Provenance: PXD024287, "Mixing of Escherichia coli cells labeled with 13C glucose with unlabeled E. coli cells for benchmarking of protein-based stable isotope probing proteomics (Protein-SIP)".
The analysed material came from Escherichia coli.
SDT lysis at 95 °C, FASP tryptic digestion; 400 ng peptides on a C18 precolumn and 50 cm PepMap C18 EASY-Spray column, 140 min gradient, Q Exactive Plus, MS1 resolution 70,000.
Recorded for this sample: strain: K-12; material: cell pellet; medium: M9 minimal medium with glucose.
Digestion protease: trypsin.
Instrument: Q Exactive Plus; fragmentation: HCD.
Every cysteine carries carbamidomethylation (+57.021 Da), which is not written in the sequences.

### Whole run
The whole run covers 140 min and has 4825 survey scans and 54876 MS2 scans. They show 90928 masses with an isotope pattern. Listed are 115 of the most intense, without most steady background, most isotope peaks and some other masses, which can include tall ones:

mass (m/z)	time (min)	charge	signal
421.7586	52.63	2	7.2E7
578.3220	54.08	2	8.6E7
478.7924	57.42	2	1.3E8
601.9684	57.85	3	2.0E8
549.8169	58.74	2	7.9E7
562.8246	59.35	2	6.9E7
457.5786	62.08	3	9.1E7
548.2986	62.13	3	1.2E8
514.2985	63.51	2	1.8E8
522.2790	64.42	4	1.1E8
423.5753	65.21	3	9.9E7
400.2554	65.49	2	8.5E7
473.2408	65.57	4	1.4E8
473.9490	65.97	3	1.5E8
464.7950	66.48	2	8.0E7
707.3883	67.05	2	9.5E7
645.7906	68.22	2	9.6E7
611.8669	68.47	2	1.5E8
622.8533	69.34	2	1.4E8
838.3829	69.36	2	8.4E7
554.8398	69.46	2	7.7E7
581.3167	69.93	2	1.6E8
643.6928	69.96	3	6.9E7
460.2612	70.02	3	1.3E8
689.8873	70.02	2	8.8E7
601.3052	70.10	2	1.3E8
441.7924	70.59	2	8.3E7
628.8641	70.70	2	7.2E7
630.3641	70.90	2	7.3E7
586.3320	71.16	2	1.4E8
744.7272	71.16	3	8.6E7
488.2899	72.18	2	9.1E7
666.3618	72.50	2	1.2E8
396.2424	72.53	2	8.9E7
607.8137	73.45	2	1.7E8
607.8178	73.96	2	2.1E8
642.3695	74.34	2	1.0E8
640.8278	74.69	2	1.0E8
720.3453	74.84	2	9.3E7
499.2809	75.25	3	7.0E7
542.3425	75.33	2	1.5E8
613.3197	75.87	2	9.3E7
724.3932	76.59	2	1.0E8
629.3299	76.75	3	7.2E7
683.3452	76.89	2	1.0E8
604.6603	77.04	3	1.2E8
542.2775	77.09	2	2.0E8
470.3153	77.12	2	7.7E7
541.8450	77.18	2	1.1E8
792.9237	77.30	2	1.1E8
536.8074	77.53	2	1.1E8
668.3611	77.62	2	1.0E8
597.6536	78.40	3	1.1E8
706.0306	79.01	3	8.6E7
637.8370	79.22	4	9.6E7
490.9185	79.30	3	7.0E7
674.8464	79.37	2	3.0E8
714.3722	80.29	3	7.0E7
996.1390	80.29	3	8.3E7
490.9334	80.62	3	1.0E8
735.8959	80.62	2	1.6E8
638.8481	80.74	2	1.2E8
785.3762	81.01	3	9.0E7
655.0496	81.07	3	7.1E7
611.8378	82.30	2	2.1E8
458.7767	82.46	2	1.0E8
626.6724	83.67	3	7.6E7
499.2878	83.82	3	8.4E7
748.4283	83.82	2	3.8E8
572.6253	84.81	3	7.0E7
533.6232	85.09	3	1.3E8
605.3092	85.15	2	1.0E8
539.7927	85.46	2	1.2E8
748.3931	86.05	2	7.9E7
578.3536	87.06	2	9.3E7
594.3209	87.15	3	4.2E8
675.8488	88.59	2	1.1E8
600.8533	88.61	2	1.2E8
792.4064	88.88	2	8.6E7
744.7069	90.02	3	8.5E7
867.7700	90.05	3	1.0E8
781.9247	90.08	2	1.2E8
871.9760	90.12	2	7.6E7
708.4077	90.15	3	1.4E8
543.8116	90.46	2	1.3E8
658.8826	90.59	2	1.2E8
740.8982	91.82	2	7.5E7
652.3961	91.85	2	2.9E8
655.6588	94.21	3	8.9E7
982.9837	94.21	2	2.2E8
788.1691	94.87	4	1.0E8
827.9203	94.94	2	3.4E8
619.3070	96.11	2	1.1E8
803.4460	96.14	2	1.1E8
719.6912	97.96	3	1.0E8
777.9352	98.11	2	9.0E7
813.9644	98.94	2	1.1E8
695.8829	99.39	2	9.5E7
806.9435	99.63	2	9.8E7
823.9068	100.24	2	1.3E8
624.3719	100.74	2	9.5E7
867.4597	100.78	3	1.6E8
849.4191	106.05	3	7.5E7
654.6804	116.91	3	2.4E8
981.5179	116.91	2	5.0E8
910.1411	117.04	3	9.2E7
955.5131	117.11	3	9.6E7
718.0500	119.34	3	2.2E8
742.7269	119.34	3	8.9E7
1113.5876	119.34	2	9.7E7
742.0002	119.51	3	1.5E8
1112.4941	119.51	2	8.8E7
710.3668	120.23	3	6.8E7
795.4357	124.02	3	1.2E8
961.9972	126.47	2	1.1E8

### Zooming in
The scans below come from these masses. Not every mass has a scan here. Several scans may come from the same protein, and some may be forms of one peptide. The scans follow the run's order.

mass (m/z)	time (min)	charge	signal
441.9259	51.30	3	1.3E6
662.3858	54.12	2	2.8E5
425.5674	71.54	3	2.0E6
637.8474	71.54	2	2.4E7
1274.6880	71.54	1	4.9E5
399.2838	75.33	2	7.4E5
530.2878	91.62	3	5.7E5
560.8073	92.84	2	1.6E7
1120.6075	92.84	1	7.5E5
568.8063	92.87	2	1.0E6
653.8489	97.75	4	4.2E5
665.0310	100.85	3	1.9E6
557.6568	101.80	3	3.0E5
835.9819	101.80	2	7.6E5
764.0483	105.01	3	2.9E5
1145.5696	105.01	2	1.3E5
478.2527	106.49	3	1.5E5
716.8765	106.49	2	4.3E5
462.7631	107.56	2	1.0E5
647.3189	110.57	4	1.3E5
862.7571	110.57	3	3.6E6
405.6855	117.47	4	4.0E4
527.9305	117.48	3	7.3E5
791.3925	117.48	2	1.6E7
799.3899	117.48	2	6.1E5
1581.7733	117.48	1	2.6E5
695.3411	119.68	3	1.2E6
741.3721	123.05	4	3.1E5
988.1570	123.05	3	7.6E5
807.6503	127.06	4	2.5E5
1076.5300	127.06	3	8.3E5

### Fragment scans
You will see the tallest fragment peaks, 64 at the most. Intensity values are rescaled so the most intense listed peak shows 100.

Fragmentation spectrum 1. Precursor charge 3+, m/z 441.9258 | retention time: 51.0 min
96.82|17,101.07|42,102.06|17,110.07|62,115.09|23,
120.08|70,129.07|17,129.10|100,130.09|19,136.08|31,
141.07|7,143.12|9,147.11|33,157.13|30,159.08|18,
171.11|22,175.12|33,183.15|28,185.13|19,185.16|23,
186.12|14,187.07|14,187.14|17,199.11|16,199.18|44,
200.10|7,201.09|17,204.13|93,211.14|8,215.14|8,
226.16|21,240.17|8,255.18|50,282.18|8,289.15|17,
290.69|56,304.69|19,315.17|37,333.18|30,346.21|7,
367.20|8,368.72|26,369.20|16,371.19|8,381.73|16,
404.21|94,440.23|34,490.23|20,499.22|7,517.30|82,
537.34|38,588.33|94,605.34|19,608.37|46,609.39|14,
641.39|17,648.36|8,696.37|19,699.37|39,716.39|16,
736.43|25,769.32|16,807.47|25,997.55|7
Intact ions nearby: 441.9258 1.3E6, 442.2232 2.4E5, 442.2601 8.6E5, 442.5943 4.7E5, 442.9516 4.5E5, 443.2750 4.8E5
Candidates:
1. TPKPIAQALAEGK | 99%
Peak assignments:
147.11: y1
204.13: y2
333.18: y3
404.21: y4
517.30: y5
588.33: y6
716.39: y7
997.55: y10
199.11: b2
537.34: b5
608.37: b6
304.69: b6^2+
736.43: b7
368.72: b7^2+
807.47: b8
129.10: y1-18
130.09: y1-17
186.12: y2-18
315.17: y3-18
699.37: y7-17
171.11: a2
157.13: internal-IA-28
159.08: internal-EG-28
183.15: internal-PI-28
185.13: internal-IA
187.07: internal-EG
200.10: internal-AQ
201.09: internal-AE
211.14: internal-PI
226.16: internal-PK
282.18: internal-PIA
101.07: imm(Q)
102.06: imm(E)

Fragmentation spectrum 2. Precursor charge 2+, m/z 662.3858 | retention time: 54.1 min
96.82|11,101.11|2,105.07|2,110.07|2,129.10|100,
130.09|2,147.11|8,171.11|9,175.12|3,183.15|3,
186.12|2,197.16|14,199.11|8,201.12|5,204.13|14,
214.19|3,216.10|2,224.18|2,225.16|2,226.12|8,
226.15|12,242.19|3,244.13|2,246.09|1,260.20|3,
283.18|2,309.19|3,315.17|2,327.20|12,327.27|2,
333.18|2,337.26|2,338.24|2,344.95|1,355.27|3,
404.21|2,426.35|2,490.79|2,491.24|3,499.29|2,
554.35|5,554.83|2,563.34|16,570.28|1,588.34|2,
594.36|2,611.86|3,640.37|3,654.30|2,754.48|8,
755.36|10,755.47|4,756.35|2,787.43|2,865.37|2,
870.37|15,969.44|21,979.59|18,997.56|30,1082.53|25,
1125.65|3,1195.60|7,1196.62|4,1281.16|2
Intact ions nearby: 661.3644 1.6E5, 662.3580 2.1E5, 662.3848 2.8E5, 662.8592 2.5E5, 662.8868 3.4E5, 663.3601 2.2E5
The same neutral mass as scan 1, in a different charge state, but 3 min later. Shared peaks include scan 1's b2, y1, y2, y3, y4, y6 and y10.
Candidates:
1. TPKPIAQALAEGK | 99%
Peak assignments:
147.11: y1
204.13: y2
333.18: y3
404.21: y4
588.34: y6
787.43: y8
997.56: y10
499.29: y10^2+
563.34: y11^2+
611.86: y12^2+
199.11: b2
327.20: b3
129.10: y1-18
130.09: y1-17
186.12: y2-18
315.17: y3-18
309.19: b3-18
171.11: a2
101.11: imm(K)
Looks chimeric with: KIIVDTYGGMAR, charge 2, m/z 662.36; its peaks: y1 175.12, b2 242.19, b3 355.27, y5 491.24, y8 870.37, y9 969.44, y10 1082.53

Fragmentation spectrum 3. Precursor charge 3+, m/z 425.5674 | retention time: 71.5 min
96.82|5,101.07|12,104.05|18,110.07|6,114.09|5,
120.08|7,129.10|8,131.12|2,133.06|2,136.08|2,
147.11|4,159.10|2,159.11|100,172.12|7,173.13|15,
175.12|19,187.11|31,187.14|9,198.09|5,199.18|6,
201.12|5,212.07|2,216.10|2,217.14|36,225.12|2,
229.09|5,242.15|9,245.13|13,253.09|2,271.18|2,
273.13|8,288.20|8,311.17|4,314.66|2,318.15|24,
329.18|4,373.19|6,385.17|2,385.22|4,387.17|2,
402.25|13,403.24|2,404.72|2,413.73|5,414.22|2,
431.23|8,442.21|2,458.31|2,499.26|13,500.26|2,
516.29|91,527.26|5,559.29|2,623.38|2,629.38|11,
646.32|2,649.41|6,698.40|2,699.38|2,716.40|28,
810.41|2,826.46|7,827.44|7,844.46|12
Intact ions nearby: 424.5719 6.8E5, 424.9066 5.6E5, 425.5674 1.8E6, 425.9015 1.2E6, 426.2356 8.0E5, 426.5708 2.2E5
Candidates:
1. SVMLQSLNNIR | 99%
Peak assignments:
175.12: y1
288.20: y2
402.25: y3
516.29: y4
629.38: y5
716.40: y6
844.46: y7
187.11: b2
318.15: b3
431.23: b4
559.29: b5
646.32: b6
271.18: y2-17
385.22: y3-17
499.26: y4-17
698.40: y6-18
699.38: y6-17
826.46: y7-18
827.44: y7-17
413.73: y7-18^2+
414.22: y7-17^2+
159.11: a2
173.13: internal-SL-28
198.09: internal-QS-18
201.12: internal-SL
216.10: internal-QS
217.14: internal-ML-28
229.09: internal-NN
242.15: internal-LQ
245.13: internal-ML
311.17: internal-LQS-18
329.18: internal-LQS
373.19: internal-MLQ
101.07: imm(Q)
104.05: imm(M)

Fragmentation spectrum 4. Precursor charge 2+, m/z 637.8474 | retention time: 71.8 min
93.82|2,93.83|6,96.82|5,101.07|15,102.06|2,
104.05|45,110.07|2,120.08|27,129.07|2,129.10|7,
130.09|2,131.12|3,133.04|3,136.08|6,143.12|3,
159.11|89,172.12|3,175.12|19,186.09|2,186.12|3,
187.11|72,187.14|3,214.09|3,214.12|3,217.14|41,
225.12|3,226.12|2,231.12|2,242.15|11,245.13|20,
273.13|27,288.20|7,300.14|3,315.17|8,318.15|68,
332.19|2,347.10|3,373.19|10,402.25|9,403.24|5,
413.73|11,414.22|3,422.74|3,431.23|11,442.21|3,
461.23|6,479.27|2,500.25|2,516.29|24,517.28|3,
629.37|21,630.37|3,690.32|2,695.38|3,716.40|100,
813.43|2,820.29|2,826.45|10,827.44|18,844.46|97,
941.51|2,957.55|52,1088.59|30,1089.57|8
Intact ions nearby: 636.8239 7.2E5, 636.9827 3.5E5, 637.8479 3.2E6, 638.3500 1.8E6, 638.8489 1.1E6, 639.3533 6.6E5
Same neutral mass as scan 3, in a different charge state and at about the same time. Shared peaks include that scan's b4, y1, y2, y3, y4, y5, y6 and y7.
Candidates:
1. SVMLQSLNNIR | 99%
Peak assignments:
175.12: y1
288.20: y2
402.25: y3
516.29: y4
629.37: y5
716.40: y6
844.46: y7
422.74: y7^2+
957.55: y8
1088.59: y9
187.11: b2
318.15: b3
431.23: b4
826.45: y7-18
827.44: y7-17
413.73: y7-18^2+
414.22: y7-17^2+
300.14: b3-18
159.11: a2
403.24: a4
217.14: internal-ML-28
231.12: internal-VM
242.15: internal-LQ
245.13: internal-ML
315.17: internal-SLN
373.19: internal-MLQ
101.07: imm(Q)
104.05: imm(M)

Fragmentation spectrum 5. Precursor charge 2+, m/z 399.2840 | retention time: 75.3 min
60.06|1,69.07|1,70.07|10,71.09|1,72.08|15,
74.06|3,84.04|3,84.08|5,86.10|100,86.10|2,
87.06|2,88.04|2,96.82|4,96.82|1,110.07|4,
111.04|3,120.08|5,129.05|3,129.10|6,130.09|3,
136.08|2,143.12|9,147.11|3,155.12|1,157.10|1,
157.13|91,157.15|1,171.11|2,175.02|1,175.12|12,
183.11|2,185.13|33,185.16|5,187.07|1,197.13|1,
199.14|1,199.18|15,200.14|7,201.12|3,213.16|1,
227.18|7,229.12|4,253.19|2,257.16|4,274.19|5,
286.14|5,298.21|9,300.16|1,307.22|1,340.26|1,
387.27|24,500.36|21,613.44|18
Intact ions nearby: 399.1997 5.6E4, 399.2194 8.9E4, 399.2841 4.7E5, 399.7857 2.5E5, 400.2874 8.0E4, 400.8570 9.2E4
Candidates:
1. AILLIVR | 95%
Peak assignments:
175.12: y1
274.19: y2
387.27: y3
500.36: y4
613.44: y5
307.22: y5^2+
185.13: b2
298.21: b3
257.16: y2-17
157.13: a2
185.16: internal-IV-28
199.18: internal-IL-28
213.16: internal-IV
227.18: internal-IL
340.26: internal-ILL
72.08: imm(V)
86.10: imm(L/I)

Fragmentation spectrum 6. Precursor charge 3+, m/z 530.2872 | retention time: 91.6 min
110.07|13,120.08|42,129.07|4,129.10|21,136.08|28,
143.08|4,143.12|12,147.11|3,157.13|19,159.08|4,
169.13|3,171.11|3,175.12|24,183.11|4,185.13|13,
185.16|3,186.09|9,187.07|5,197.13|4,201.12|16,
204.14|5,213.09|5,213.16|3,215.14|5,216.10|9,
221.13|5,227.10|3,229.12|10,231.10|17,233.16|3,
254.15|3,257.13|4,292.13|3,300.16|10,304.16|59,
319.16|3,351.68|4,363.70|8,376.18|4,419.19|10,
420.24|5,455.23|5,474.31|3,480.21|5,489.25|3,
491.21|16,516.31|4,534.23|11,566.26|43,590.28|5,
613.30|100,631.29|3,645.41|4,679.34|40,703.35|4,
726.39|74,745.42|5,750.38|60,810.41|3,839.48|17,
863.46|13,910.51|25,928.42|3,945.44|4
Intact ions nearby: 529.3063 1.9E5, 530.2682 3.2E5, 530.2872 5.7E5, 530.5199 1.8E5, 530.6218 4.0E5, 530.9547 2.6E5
Candidates:
1. RAQAADILALFDER | 99%
Peak assignments:
175.12: y1
304.16: y2
419.19: y3
566.26: y4
679.34: y5
750.38: y6
863.46: y7
613.30: b6
726.39: b7
363.70: b7^2+
839.48: b8
420.24: b8^2+
910.51: b9
143.08: internal-AA
157.13: internal-LA-28
159.08: internal-AD-28
185.13: internal-LA
187.07: internal-AD
201.12: internal-DI-28
229.12: internal-DI
300.16: internal-ADI
376.18: internal-LFD
120.08: imm(F)

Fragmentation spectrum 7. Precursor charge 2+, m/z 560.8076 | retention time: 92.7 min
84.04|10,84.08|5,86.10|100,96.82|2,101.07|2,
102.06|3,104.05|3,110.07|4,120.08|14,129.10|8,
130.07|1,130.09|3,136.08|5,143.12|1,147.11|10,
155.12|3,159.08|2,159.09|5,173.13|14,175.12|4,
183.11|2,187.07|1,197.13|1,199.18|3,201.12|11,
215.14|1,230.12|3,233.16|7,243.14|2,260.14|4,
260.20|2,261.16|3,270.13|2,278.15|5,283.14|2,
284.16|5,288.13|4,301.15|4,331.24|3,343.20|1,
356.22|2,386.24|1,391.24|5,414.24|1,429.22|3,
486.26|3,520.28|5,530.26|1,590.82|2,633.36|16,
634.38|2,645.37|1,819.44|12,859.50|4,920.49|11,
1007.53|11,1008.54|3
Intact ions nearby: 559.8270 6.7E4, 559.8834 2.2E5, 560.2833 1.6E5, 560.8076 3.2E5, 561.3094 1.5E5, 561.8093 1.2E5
Candidates:
1. ISTWLELMK | 99%
Peak assignments:
147.11: y1
278.15: y2
391.24: y3
520.28: y4
633.36: y5
819.44: y6
920.49: y7
1007.53: y8
201.12: b2
129.10: y1-18
130.09: y1-17
183.11: b2-18
284.16: b3-18
173.13: a2
215.14: internal-LE-28
243.14: internal-LE
260.14: internal-TW-28
270.13: internal-TW-18
288.13: internal-TW
356.22: internal-LEL
530.26: internal-TWLE
84.04: imm(E-18)
84.08: imm(K-17)
86.10: imm(L/I)
102.06: imm(E)
104.05: imm(M)
159.09: imm(W)

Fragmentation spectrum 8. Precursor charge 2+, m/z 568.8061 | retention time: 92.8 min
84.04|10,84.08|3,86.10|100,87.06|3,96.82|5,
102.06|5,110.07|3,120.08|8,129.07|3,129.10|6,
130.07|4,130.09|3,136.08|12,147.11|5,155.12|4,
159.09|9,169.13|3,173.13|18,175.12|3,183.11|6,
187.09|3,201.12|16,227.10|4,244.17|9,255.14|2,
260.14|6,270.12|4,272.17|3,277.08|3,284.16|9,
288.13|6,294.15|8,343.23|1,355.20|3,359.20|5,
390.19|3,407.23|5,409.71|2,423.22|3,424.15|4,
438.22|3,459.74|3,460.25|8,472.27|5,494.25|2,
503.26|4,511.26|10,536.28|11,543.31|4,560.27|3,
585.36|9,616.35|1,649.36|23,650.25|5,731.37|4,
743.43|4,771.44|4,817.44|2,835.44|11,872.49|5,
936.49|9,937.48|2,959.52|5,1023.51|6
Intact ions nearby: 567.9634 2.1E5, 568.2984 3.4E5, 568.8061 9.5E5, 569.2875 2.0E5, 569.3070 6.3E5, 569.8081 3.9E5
Against scan 7, the neutral mass is about 16.00 Da heavier. Shared peaks include scan 7's b2 and y1. Shifted by that mass: scan 7's y2 to 294.15, y3 to 407.23, y4 to 536.28, y5 to 649.36, y6 to 835.44.
Candidates:
1. ISTWLELM[Oxidation]K | 99%
Peak assignments:
147.11: y1
294.15: y2
407.23: y3
536.28: y4
649.36: y5
835.44: y6
936.49: y7
1023.51: y8
201.12: b2
129.10: y1-18
130.09: y1-17
343.23: y3-64
585.36: y5-64
771.44: y6-64
409.71: y6-17^2+
872.49: y7-64
459.74: y7-18^2+
959.52: y8-64
503.26: y8-18^2+
183.11: b2-18
284.16: b3-18
173.13: a2
260.14: internal-TW-28
270.12: internal-TW-18
288.13: internal-TW
84.04: imm(E-18)
84.08: imm(K-17)
86.10: imm(L/I)
102.06: imm(E)
159.09: imm(W)
Looks chimeric with: M[Oxidation]EFPEPVISIAVEPK, charge 3, m/z 567.96; its peaks: y2 244.17, b2 277.08, b3 424.15, y4 472.27, y5 543.31, b5 650.25, y7 743.43

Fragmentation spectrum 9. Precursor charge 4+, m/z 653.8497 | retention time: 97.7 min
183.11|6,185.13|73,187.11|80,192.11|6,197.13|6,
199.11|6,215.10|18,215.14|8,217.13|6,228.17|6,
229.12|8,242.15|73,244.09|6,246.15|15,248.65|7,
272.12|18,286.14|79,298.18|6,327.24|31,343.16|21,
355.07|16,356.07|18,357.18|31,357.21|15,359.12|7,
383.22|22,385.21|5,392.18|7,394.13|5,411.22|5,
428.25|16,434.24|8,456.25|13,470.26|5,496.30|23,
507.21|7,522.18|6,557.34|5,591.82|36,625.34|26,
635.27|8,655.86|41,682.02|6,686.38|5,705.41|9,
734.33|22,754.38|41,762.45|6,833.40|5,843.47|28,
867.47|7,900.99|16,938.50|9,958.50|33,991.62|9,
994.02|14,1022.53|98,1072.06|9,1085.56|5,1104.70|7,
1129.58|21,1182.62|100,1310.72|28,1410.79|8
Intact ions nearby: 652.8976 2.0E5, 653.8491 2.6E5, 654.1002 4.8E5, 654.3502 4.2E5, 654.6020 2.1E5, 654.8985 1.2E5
Candidates:
1. IAGLDVGADDYLVKPFALEELHAR | 99%
Peak assignments:
246.15: y2
383.22: y3
192.11: y3^2+
496.30: y4
248.65: y4^2+
625.34: y5
754.38: y6
867.47: y7
434.24: y7^2+
938.50: y8
1085.56: y9
1182.62: y10
591.82: y10^2+
1310.72: y11
655.86: y11^2+
705.41: y12^2+
843.47: y14^2+
900.99: y15^2+
958.50: y16^2+
994.02: y17^2+
1022.53: y18^2+
682.02: y18^3+
1072.06: y19^2+
1129.58: y20^2+
185.13: b2
242.15: b3
470.26: b5
187.11: internal-DV-28
215.10: internal-DV
228.17: internal-VK
229.12: internal-LD
244.09: internal-GAD
272.12: internal-DVG
286.14: internal-GLD
343.16: internal-DVGA
357.18: internal-AGLD
359.12: internal-GADD
385.21: internal-GLDV
392.18: internal-DYL
394.13: internal-DDY
507.21: internal-DDYL

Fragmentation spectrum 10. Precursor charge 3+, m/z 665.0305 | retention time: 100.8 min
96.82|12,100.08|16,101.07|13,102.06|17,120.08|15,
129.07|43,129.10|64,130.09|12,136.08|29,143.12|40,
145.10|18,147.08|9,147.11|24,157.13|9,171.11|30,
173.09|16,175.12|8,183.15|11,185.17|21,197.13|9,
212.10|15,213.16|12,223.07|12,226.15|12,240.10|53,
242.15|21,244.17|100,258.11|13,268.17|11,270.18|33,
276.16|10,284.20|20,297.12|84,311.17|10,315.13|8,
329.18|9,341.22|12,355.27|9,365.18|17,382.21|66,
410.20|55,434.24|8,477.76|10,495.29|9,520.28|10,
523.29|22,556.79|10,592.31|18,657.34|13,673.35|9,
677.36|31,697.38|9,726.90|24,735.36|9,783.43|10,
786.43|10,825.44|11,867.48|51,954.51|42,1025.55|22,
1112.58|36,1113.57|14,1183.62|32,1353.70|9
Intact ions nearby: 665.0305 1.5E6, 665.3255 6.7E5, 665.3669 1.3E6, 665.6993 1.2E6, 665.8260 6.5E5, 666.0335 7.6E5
Candidates:
1. EQGLLVGLASASPLHMLEK | 99%
Peak assignments:
147.11: y1
276.16: y2
520.28: y4
657.34: y5
867.48: y7
434.24: y7^2+
954.51: y8
477.76: y8^2+
1025.55: y9
1112.58: y10
556.79: y10^2+
1183.62: y11
592.31: y11^2+
677.36: y13^2+
726.90: y14^2+
783.43: y15^2+
258.11: b2
315.13: b3
129.10: y1-18
130.09: y1-17
240.10: b2-18
297.12: b3-18
410.20: b4-18
523.29: b5-18
102.06: a1
143.12: internal-GL-28
171.11: internal-GL
185.17: internal-LV-28
213.16: internal-LV
242.15: internal-GLA
270.18: internal-LVG
284.20: internal-GLL
329.18: internal-GLAS
341.22: internal-VGLA
101.07: imm(Q)

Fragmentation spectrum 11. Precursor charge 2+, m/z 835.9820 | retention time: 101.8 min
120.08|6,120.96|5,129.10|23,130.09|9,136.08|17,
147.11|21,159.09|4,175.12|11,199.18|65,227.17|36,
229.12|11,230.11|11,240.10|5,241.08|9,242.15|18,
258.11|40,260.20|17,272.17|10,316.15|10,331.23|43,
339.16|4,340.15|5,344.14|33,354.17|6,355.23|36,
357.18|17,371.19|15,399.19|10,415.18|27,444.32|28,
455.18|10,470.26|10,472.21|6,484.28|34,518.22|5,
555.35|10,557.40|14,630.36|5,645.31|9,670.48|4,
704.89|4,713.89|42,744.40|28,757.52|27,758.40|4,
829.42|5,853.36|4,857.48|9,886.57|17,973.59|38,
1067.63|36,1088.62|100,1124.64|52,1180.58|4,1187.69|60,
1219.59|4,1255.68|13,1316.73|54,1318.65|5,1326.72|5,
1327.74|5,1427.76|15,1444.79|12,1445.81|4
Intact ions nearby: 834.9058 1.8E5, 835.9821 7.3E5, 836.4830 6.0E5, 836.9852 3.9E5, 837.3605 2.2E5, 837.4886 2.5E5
Candidates:
1. LLQEVDSESLLIALK | 99%
Peak assignments:
147.11: y1
260.20: y2
331.23: y3
444.32: y4
557.40: y5
670.48: y6
757.52: y7
886.57: y8
973.59: y9
1088.62: y10
1187.69: y11
1316.73: y12
1444.79: y13
227.17: b2
355.23: b3
484.28: b4
129.10: y1-18
130.09: y1-17
1427.76: y13-17
713.89: y13-18^2+
199.18: a2
229.12: internal-EV
230.11: internal-QE-28
240.10: internal-QE-18
242.15: internal-LQ
258.11: internal-QE
339.16: internal-QEV-18
344.14: internal-EVD
357.18: internal-QEV
371.19: internal-LQE
470.26: internal-LQEV
472.21: internal-QEVD

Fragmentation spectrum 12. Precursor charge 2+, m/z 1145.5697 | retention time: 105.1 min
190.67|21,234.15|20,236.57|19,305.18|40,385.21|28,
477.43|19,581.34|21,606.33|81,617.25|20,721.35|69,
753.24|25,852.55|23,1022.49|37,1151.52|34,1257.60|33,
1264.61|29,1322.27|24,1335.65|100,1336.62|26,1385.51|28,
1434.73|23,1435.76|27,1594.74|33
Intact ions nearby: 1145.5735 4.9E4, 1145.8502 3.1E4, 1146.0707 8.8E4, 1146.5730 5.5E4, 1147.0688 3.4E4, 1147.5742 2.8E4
Candidates:
1. LGVDPLTCVALEDSVN[Deamidated]GMIASK | 99%
Peak assignments:
234.15: y2
305.18: y3
606.33: y6
721.35: y7
1022.49: y10
1151.52: y11
1264.61: y12
1335.65: y13
1434.73: y14
1594.74: y15
385.21: b4

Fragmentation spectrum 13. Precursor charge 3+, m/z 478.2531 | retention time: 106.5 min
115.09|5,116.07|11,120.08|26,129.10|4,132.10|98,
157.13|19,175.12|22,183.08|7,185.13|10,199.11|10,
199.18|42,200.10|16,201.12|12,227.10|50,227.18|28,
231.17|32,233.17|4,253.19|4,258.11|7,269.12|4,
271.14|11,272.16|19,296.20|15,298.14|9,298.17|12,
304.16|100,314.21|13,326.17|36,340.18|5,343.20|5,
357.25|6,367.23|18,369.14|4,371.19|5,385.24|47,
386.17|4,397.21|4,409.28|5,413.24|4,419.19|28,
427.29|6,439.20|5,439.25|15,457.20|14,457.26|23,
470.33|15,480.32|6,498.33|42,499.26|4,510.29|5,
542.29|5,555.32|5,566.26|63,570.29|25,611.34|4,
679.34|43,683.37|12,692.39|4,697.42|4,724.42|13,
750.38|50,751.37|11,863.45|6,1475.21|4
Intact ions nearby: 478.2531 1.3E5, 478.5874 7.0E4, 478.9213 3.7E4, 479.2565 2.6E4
Compared with scan 6, this peptide measures about 156.10 Da lighter. Recurring here: scan 6's y1, y2, y3, y4, y5 and y6. Moved by the same mass: that scan's b6 to 457.20 (b5 here), b7 to 570.29 (b6 here), b8 to 683.37 (b7 here).
Candidates:
1. AQAADILALFDER | 98%
Peak assignments:
175.12: y1
304.16: y2
419.19: y3
566.26: y4
679.34: y5
750.38: y6
200.10: b2
271.14: b3
457.20: b5
570.29: b6
683.37: b7
183.08: b2-17
439.20: b5-18
542.29: a6
258.11: internal-AAD
371.19: internal-AADI
386.17: internal-QAAD
413.24: internal-ADIL
120.08: imm(F)
Looks chimeric with: IISLAPEVL, charge 2, m/z 477.80; its peaks: y1 132.10, b2 227.18, y2 231.17, b3 314.21, b4 427.29, y4 457.26, b5 498.33, b7 724.42

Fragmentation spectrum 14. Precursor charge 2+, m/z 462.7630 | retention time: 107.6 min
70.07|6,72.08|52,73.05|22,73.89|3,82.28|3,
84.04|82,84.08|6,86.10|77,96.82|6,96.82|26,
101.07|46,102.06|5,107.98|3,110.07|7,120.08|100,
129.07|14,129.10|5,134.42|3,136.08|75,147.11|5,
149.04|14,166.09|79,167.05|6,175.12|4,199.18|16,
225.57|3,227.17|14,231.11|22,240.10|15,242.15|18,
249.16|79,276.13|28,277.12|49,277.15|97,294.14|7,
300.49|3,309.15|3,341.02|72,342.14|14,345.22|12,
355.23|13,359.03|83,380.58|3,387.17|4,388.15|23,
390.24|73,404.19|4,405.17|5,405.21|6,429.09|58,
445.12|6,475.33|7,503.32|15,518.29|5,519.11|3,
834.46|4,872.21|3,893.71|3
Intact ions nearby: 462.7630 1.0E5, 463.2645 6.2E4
Candidates:
1. IYLLQM[Oxidation]K | 95%
Peak assignments:
147.11: y1
294.14: y2
277.15: b2
390.24: b3
503.32: b4
129.10: y1-18
277.12: y2-17
404.19: y3-18
249.16: a2
475.33: a4
355.23: internal-LLQ
518.29: internal-YLLQ
84.04: imm(Q-17)
84.08: imm(K-17)
86.10: imm(L/I)
101.07: imm(Q)
136.08: imm(Y)

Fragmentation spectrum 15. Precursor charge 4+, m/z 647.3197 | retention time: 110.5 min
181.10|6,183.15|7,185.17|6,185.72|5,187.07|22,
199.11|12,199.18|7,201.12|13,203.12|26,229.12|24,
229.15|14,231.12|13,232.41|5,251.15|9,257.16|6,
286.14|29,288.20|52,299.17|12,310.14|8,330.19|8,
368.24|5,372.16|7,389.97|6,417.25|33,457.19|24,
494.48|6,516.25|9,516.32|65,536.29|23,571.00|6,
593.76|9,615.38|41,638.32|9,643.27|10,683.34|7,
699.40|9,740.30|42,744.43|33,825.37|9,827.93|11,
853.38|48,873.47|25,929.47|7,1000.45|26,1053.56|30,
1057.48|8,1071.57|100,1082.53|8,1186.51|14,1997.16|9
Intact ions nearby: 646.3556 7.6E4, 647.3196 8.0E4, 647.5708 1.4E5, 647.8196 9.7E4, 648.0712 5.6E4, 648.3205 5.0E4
Candidates:
1. LHNMEDLFGEVMVPTEEVVEIR | 99%
Peak assignments:
288.20: y2
417.25: y3
516.32: y4
615.38: y5
744.43: y6
873.47: y7
1071.57: y9
536.29: y9^2+
251.15: b2
740.30: b6
853.38: b7
1000.45: b8
1057.48: b9
1186.51: b10
593.76: b10^2+
1053.56: y9-18
181.10: internal-PT-18
187.07: internal-GE
199.11: internal-PT
201.12: internal-DL-28
203.12: internal-VM-28
229.12: internal-DL
231.12: internal-VM
286.14: internal-GEV
330.19: internal-VMV
457.19: internal-PTEE

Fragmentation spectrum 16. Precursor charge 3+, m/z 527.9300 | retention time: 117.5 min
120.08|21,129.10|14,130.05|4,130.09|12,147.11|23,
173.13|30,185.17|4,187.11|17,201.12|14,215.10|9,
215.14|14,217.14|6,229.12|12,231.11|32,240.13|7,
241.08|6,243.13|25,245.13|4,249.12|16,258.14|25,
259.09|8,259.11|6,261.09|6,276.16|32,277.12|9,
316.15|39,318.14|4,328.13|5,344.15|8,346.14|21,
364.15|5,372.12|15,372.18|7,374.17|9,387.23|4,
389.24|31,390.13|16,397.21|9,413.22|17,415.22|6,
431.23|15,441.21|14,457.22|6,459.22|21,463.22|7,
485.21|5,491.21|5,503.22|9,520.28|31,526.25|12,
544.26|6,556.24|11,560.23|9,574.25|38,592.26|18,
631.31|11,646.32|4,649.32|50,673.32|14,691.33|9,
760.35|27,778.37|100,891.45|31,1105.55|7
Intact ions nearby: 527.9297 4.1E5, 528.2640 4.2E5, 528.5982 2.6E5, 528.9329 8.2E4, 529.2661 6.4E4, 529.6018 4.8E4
Candidates:
1. EFSIDVLEEMLEK | 99%
Peak assignments:
147.11: y1
276.16: y2
389.24: y3
520.28: y4
649.32: y5
778.37: y6
891.45: y7
1105.55: y9
277.12: b2
364.15: b3
592.26: b5
691.33: b6
129.10: y1-18
130.09: y1-17
258.14: y2-18
631.31: y5-18
760.35: y6-18
259.11: b2-18
346.14: b3-18
459.22: b4-18
574.25: b5-18
673.32: b6-18
249.12: a2
173.13: internal-SI-28
187.11: internal-DV-28
201.12: internal-SI
215.10: internal-DV
215.14: internal-LE-28
217.14: internal-ML-28
229.12: internal-ID
241.08: internal-EE-18
243.13: internal-LE
245.13: internal-ML
259.09: internal-EE
261.09: internal-EM
316.15: internal-SID
372.12: internal-EEM-18
372.18: internal-LEE
374.17: internal-EML
390.13: internal-EEM
415.22: internal-SIDV
463.22: internal-FSID
503.22: internal-LEEM
120.08: imm(F)

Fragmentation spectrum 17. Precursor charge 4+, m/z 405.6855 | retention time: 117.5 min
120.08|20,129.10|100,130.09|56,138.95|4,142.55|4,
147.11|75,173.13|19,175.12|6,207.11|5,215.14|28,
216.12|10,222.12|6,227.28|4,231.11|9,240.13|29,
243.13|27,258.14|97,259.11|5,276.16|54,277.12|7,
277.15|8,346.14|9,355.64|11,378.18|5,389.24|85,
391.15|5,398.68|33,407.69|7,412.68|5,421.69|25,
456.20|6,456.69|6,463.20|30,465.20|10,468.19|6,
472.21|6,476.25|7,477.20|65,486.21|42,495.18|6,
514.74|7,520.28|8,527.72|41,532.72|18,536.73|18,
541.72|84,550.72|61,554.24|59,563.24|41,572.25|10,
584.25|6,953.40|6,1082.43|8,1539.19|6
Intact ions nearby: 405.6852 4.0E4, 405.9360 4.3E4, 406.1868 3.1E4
Compared with scan 16, this peptide measures about 37.94 Da heavier. Recurring here: scan 16's b2, y1, y2, y3 and y4.
Candidates:
1. EFSIDVLEEMLEK plus a calcium ion in place of two protons (+37.947 Da), site not determined | 90%
Peak assignments:
147.11: y1
276.16: y2
389.24: y3
520.28: y4
465.20: y7^2+
514.74: y8^2+
572.25: y9^2+
277.12: b2
129.10: y1-18
130.09: y1-17
258.14: y2-18
456.20: y7-18^2+
456.69: y7-17^2+
563.24: y9-18^2+
259.11: b2-18
346.14: b3-18
953.40: b8-18
1082.43: b9-18
120.08: imm(F)

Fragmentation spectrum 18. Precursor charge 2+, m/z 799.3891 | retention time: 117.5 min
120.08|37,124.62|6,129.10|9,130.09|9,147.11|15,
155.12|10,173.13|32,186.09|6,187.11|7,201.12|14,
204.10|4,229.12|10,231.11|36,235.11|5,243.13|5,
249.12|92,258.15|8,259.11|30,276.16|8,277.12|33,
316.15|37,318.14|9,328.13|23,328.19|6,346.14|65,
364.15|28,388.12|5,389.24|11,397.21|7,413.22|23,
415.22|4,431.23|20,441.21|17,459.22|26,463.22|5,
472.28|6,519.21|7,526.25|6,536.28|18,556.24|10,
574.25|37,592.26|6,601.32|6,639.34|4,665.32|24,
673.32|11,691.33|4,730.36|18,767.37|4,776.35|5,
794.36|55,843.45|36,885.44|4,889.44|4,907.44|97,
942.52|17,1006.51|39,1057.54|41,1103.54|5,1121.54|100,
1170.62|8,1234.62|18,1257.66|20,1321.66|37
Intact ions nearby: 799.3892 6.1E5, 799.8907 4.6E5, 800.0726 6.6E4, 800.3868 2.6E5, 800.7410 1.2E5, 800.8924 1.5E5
Relative to scan 16, the neutral mass is about 16.00 Da heavier. Recurring here: scan 16's b2, b3, b5, b6, y1, y2 and y3. Shifted by that mass: that scan's y4 to 536.28, y5 to 665.32, y6 to 794.36, y7 to 907.44, y9 to 1121.54.
Candidates:
1. EFSIDVLEEM[Oxidation]LEK | 99%
Peak assignments:
147.11: y1
276.16: y2
389.24: y3
536.28: y4
665.32: y5
794.36: y6
907.44: y7
1006.51: y8
1121.54: y9
1234.62: y10
1321.66: y11
277.12: b2
364.15: b3
592.26: b5
691.33: b6
129.10: y1-18
130.09: y1-17
258.15: y2-18
472.28: y4-64
601.32: y5-64
730.36: y6-64
776.35: y6-18
843.45: y7-64
889.44: y7-18
942.52: y8-64
1057.54: y9-64
1103.54: y9-18
1170.62: y10-64
1257.66: y11-64
259.11: b2-18
346.14: b3-18
459.22: b4-18
574.25: b5-18
673.32: b6-18
249.12: a2
173.13: internal-SI-28
201.12: internal-SI
229.12: internal-ID
235.11: internal-FS
243.13: internal-LE
316.15: internal-SID
328.19: internal-IDV
415.22: internal-SIDV
463.22: internal-FSID
519.21: internal-LEEM[Oxidation]
120.08: imm(F)

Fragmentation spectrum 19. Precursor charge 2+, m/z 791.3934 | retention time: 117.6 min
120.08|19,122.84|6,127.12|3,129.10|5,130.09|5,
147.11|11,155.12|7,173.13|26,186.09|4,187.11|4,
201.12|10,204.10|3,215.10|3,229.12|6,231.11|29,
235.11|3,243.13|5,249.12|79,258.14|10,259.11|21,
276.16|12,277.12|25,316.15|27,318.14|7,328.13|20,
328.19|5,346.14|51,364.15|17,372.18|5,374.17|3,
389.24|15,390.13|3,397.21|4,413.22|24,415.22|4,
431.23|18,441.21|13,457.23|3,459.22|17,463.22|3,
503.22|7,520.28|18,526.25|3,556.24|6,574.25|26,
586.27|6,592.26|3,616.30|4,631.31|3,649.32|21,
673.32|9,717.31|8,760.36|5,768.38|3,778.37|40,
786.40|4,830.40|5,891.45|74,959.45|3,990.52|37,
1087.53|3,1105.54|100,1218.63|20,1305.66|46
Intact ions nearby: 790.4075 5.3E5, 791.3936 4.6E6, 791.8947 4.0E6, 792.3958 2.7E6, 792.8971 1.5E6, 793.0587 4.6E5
The same neutral mass as scan 16, at another charge and at about the same time. The peaks in common include scan 16's y1, y2, y3, y4, y5, y6, y7 and y9.
Candidates:
1. EFSIDVLEEMLEK | 99%
Peak assignments:
147.11: y1
276.16: y2
389.24: y3
520.28: y4
649.32: y5
778.37: y6
891.45: y7
990.52: y8
1105.54: y9
1218.63: y10
1305.66: y11
277.12: b2
364.15: b3
592.26: b5
129.10: y1-18
130.09: y1-17
258.14: y2-18
631.31: y5-18
760.36: y6-18
1087.53: y9-18
259.11: b2-18
346.14: b3-18
459.22: b4-18
574.25: b5-18
673.32: b6-18
786.40: b7-18
249.12: a2
173.13: internal-SI-28
187.11: internal-DV-28
201.12: internal-SI
215.10: internal-DV
229.12: internal-ID
235.11: internal-FS
243.13: internal-LE
316.15: internal-SID
328.19: internal-IDV
372.18: internal-LEE
374.17: internal-EML
390.13: internal-EEM
415.22: internal-SIDV
457.23: internal-DVLE
463.22: internal-FSID
503.22: internal-LEEM
120.08: imm(F)

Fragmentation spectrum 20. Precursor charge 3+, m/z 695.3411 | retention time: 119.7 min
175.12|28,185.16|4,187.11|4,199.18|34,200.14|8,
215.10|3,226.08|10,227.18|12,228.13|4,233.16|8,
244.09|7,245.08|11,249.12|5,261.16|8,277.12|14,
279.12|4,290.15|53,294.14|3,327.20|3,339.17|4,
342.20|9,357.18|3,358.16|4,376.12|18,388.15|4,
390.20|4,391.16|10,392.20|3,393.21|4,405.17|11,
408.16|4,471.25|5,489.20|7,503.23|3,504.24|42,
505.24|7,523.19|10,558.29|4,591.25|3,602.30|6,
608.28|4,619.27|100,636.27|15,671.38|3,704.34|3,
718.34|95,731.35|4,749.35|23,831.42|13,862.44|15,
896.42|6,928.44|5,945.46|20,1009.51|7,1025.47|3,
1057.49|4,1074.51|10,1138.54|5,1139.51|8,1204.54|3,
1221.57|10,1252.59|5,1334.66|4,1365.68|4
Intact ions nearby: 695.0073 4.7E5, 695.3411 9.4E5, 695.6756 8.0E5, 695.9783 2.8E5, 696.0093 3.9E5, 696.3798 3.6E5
Candidates:
1. IIDEMFLFENLVDVDDR picked at isotope +1 | 99%
Peak assignments:
175.12: y1
290.15: y2
405.17: y3
504.24: y4
619.27: y5
718.34: y6
831.42: y7
945.46: y8
1074.51: y9
1221.57: y10
1334.66: y11
227.18: b2
342.20: b3
471.25: b4
749.35: b6
862.44: b7
1009.51: b8
1138.54: b9
1252.59: b10
1365.68: b11
388.15: y3-17
928.44: y8-17
1057.49: y9-17
1204.54: y10-17
731.35: b6-18
199.18: a2
187.11: internal-VD-28
200.14: internal-NL-28
215.10: internal-VD
226.08: internal-EN-18
228.13: internal-NL
233.16: internal-FL-28
244.09: internal-EN
245.08: internal-DE
249.12: internal-FE-28
261.16: internal-FL
277.12: internal-FE
279.12: internal-MF
327.20: internal-NLV
339.17: internal-ENL-18
357.18: internal-ENL
358.16: internal-IDE
376.12: internal-DEM
390.20: internal-LFE
391.16: internal-FEN
392.20: internal-MFL
408.16: internal-EMF
489.20: internal-IDEM
523.19: internal-DEMF

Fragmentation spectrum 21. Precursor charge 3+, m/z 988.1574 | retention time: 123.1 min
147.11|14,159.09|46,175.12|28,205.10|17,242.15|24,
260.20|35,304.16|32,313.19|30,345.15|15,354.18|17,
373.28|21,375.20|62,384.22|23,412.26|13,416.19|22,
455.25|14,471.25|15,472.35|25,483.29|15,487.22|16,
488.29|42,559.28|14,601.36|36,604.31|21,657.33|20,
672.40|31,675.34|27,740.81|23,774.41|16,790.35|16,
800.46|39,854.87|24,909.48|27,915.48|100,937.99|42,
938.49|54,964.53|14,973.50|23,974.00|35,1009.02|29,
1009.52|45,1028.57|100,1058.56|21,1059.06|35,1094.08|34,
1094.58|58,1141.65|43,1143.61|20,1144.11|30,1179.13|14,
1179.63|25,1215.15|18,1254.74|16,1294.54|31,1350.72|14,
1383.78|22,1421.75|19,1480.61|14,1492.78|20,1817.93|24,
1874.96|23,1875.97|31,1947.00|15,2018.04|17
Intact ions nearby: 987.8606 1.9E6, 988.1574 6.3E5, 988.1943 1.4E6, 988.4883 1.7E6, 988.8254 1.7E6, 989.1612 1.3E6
Candidates:
1. AADTEDEAKFSEWVELLLDQALLAER | 99%
Peak assignments:
175.12: y1
304.16: y2
375.20: y3
601.36: y5
672.40: y6
800.46: y7
915.48: y8
1028.57: y9
1141.65: y10
1254.74: y11
1383.78: y12
1294.54: b12
1480.61: b13
740.81: b13^2+
790.35: b14^2+
854.87: b15^2+
471.25: y4-17
313.19: internal-QAL
159.09: imm(W)
Looks chimeric with: FGVSAAAAVAVAAGPVEAAEEKTEFDVILK, charge 3, m/z 987.53; its peaks: y1 147.11, b2 205.10, y2 260.20, y3 373.28, y4 472.35, b7 604.31, b8 675.34, b9 774.41, y8 964.53, b14 1143.61, y11 1350.72, y12 1421.75, y13 1492.78, y17 1874.96

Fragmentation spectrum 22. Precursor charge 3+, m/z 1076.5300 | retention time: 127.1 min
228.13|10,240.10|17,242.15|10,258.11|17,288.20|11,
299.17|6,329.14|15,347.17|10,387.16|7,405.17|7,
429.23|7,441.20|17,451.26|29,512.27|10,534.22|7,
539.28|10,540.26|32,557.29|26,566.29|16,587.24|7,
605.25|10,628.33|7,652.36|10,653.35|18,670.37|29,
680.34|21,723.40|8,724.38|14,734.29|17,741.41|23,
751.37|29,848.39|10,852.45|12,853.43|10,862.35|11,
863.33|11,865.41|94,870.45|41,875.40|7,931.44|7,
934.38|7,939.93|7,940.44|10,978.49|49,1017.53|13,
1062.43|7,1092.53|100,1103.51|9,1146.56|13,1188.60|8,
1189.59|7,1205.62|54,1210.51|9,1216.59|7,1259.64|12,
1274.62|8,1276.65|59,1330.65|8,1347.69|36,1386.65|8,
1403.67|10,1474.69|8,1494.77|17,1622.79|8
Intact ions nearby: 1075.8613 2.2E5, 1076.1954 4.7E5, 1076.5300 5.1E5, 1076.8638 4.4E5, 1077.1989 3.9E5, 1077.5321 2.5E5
Candidates:
1. QLTDVLAEFEQEAEQFAALNINANDYLR picked at isotope +2 | 99%
Peak assignments:
288.20: y2
451.26: y3
566.29: y4
680.34: y5
751.37: y6
865.41: y7
978.49: y8
1092.53: y9
1205.62: y10
1276.65: y11
1347.69: y12
1494.77: y13
242.15: b2
557.29: b5
670.37: b6
741.41: b7
870.45: b8
1017.53: b9
1146.56: b10
1274.62: b11
1403.67: b12
1474.69: b13
848.39: y7-17
1188.60: y10-17
1259.64: y11-17
1330.65: y12-17
441.20: b4-17
539.28: b5-18
540.26: b5-17
652.36: b6-18
653.35: b6-17
723.40: b7-18
724.38: b7-17
852.45: b8-18
853.43: b8-17
228.13: internal-LN
240.10: internal-EQ-18
258.11: internal-EQ
299.17: internal-ALN
329.14: internal-QEA
347.17: internal-QFA
405.17: internal-FEQ
429.23: internal-LTDV
534.22: internal-EFEQ

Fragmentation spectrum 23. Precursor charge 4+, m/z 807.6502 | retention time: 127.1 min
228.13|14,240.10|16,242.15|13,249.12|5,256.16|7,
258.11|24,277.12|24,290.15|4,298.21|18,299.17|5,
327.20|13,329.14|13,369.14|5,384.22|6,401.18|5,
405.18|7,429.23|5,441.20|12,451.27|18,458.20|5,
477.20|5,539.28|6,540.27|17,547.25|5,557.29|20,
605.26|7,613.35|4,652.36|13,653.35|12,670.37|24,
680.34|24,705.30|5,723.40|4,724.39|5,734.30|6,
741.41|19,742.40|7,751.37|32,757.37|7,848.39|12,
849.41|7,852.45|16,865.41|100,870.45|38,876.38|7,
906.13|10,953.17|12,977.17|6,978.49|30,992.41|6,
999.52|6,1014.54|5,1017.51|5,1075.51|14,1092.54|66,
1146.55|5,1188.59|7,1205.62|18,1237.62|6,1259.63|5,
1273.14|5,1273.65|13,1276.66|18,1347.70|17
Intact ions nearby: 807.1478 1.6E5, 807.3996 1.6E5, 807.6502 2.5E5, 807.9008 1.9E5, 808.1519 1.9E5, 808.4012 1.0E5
Candidates:
1. QLTDVLAEFEQEAEQFAALNINANDYLR picked at isotope +2 | 99%
Peak assignments:
451.27: y3
680.34: y5
751.37: y6
865.41: y7
978.49: y8
1092.54: y9
1205.62: y10
1276.66: y11
1347.70: y12
242.15: b2
557.29: b5
670.37: b6
741.41: b7
870.45: b8
1017.51: b9
1146.55: b10
848.39: y7-17
1075.51: y9-17
1188.59: y10-17
1259.63: y11-17
441.20: b4-17
539.28: b5-18
540.27: b5-17
652.36: b6-18
653.35: b6-17
723.40: b7-18
724.39: b7-17
852.45: b8-18
999.52: b9-18
228.13: internal-LN
240.10: internal-EQ-18
249.12: internal-EF-28
256.16: internal-AAL
258.11: internal-EQ
277.12: internal-EF
290.15: internal-FAA
299.17: internal-ALN
329.14: internal-QEA
405.18: internal-FEQ
429.23: internal-LTDV
477.20: internal-AEFE

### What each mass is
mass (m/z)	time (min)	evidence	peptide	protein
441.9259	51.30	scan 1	TPKPIAQALAEGK	stpA
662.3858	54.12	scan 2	TPKPIAQALAEGK	stpA
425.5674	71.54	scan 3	SVMLQSLNNIR	stpA
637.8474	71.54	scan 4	SVMLQSLNNIR	stpA
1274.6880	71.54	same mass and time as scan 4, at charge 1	SVMLQSLNNIR	stpA
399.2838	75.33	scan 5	AILLIVR	fliG
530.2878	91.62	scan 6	RAQAADILALFDER	fliG
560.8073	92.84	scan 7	ISTWLELMK	stpA
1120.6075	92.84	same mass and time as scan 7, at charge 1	ISTWLELMK	stpA
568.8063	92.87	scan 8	ISTWLELM[Oxidation]K	stpA
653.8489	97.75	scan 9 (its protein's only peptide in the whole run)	IAGLDVGADDYLVKPFALEELHAR	basR (rests on one peptide)
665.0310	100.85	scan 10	EQGLLVGLASASPLHMLEK	hxpB
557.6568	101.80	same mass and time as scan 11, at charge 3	LLQEVDSESLLIALK	fliG
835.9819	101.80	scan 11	LLQEVDSESLLIALK	fliG
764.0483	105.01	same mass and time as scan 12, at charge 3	LGVDPLTCVALEDSVN[Deamidated]GMIASK	hxpB
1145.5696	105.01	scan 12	LGVDPLTCVALEDSVN[Deamidated]GMIASK	hxpB
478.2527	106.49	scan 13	AQAADILALFDER	fliG
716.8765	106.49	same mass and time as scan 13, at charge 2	AQAADILALFDER	fliG
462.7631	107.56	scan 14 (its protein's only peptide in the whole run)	IYLLQM[Oxidation]K	btsR (rests on one peptide)
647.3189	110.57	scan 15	LHNMEDLFGEVMVPTEEVVEIR	nusG
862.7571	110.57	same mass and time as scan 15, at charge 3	LHNMEDLFGEVMVPTEEVVEIR	nusG
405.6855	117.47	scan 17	EFSIDVLEEMLEK with a calcium ion in place of two protons (+37.947 Da); the site is not settled	stpA
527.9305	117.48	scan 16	EFSIDVLEEMLEK	stpA
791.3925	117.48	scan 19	EFSIDVLEEMLEK	stpA
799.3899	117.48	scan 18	EFSIDVLEEM[Oxidation]LEK	stpA
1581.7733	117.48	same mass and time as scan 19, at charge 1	EFSIDVLEEMLEK	stpA
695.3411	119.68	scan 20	IIDEMFLFENLVDVDDR picked at isotope +1	fliG
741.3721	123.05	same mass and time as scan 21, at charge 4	AADTEDEAKFSEWVELLLDQALLAER	htpG
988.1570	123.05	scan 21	AADTEDEAKFSEWVELLLDQALLAER	htpG
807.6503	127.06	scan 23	QLTDVLAEFEQEAEQFAALNINANDYLR picked at isotope +2	fliG
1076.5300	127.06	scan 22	QLTDVLAEFEQEAEQFAALNINANDYLR picked at isotope +2	fliG

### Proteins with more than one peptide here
- Scans 1, 2, 3, 4, 7, 8, 16, 17, 18 and 19: 4 peptides of DNA-binding protein StpA (stpA, P0ACG2). These scans cover residues 2-12, 20-32, 58-66 and 115-127 of its 134 residues.
- Scans 5, 6, 11, 13, 20, 22 and 23: 6 peptides of Flagellar motor switch protein FliG (fliG, P0ABZ3). These scans cover residues 51-78, 139-152, 229-245, 250-264 and 307-313 of its 331 residues.
- Scans 10 and 12: 2 peptides of Hexitol phosphatase B (hxpB, Q7ADF8). These scans cover residues 106-124 and 161-182 of its 222 residues.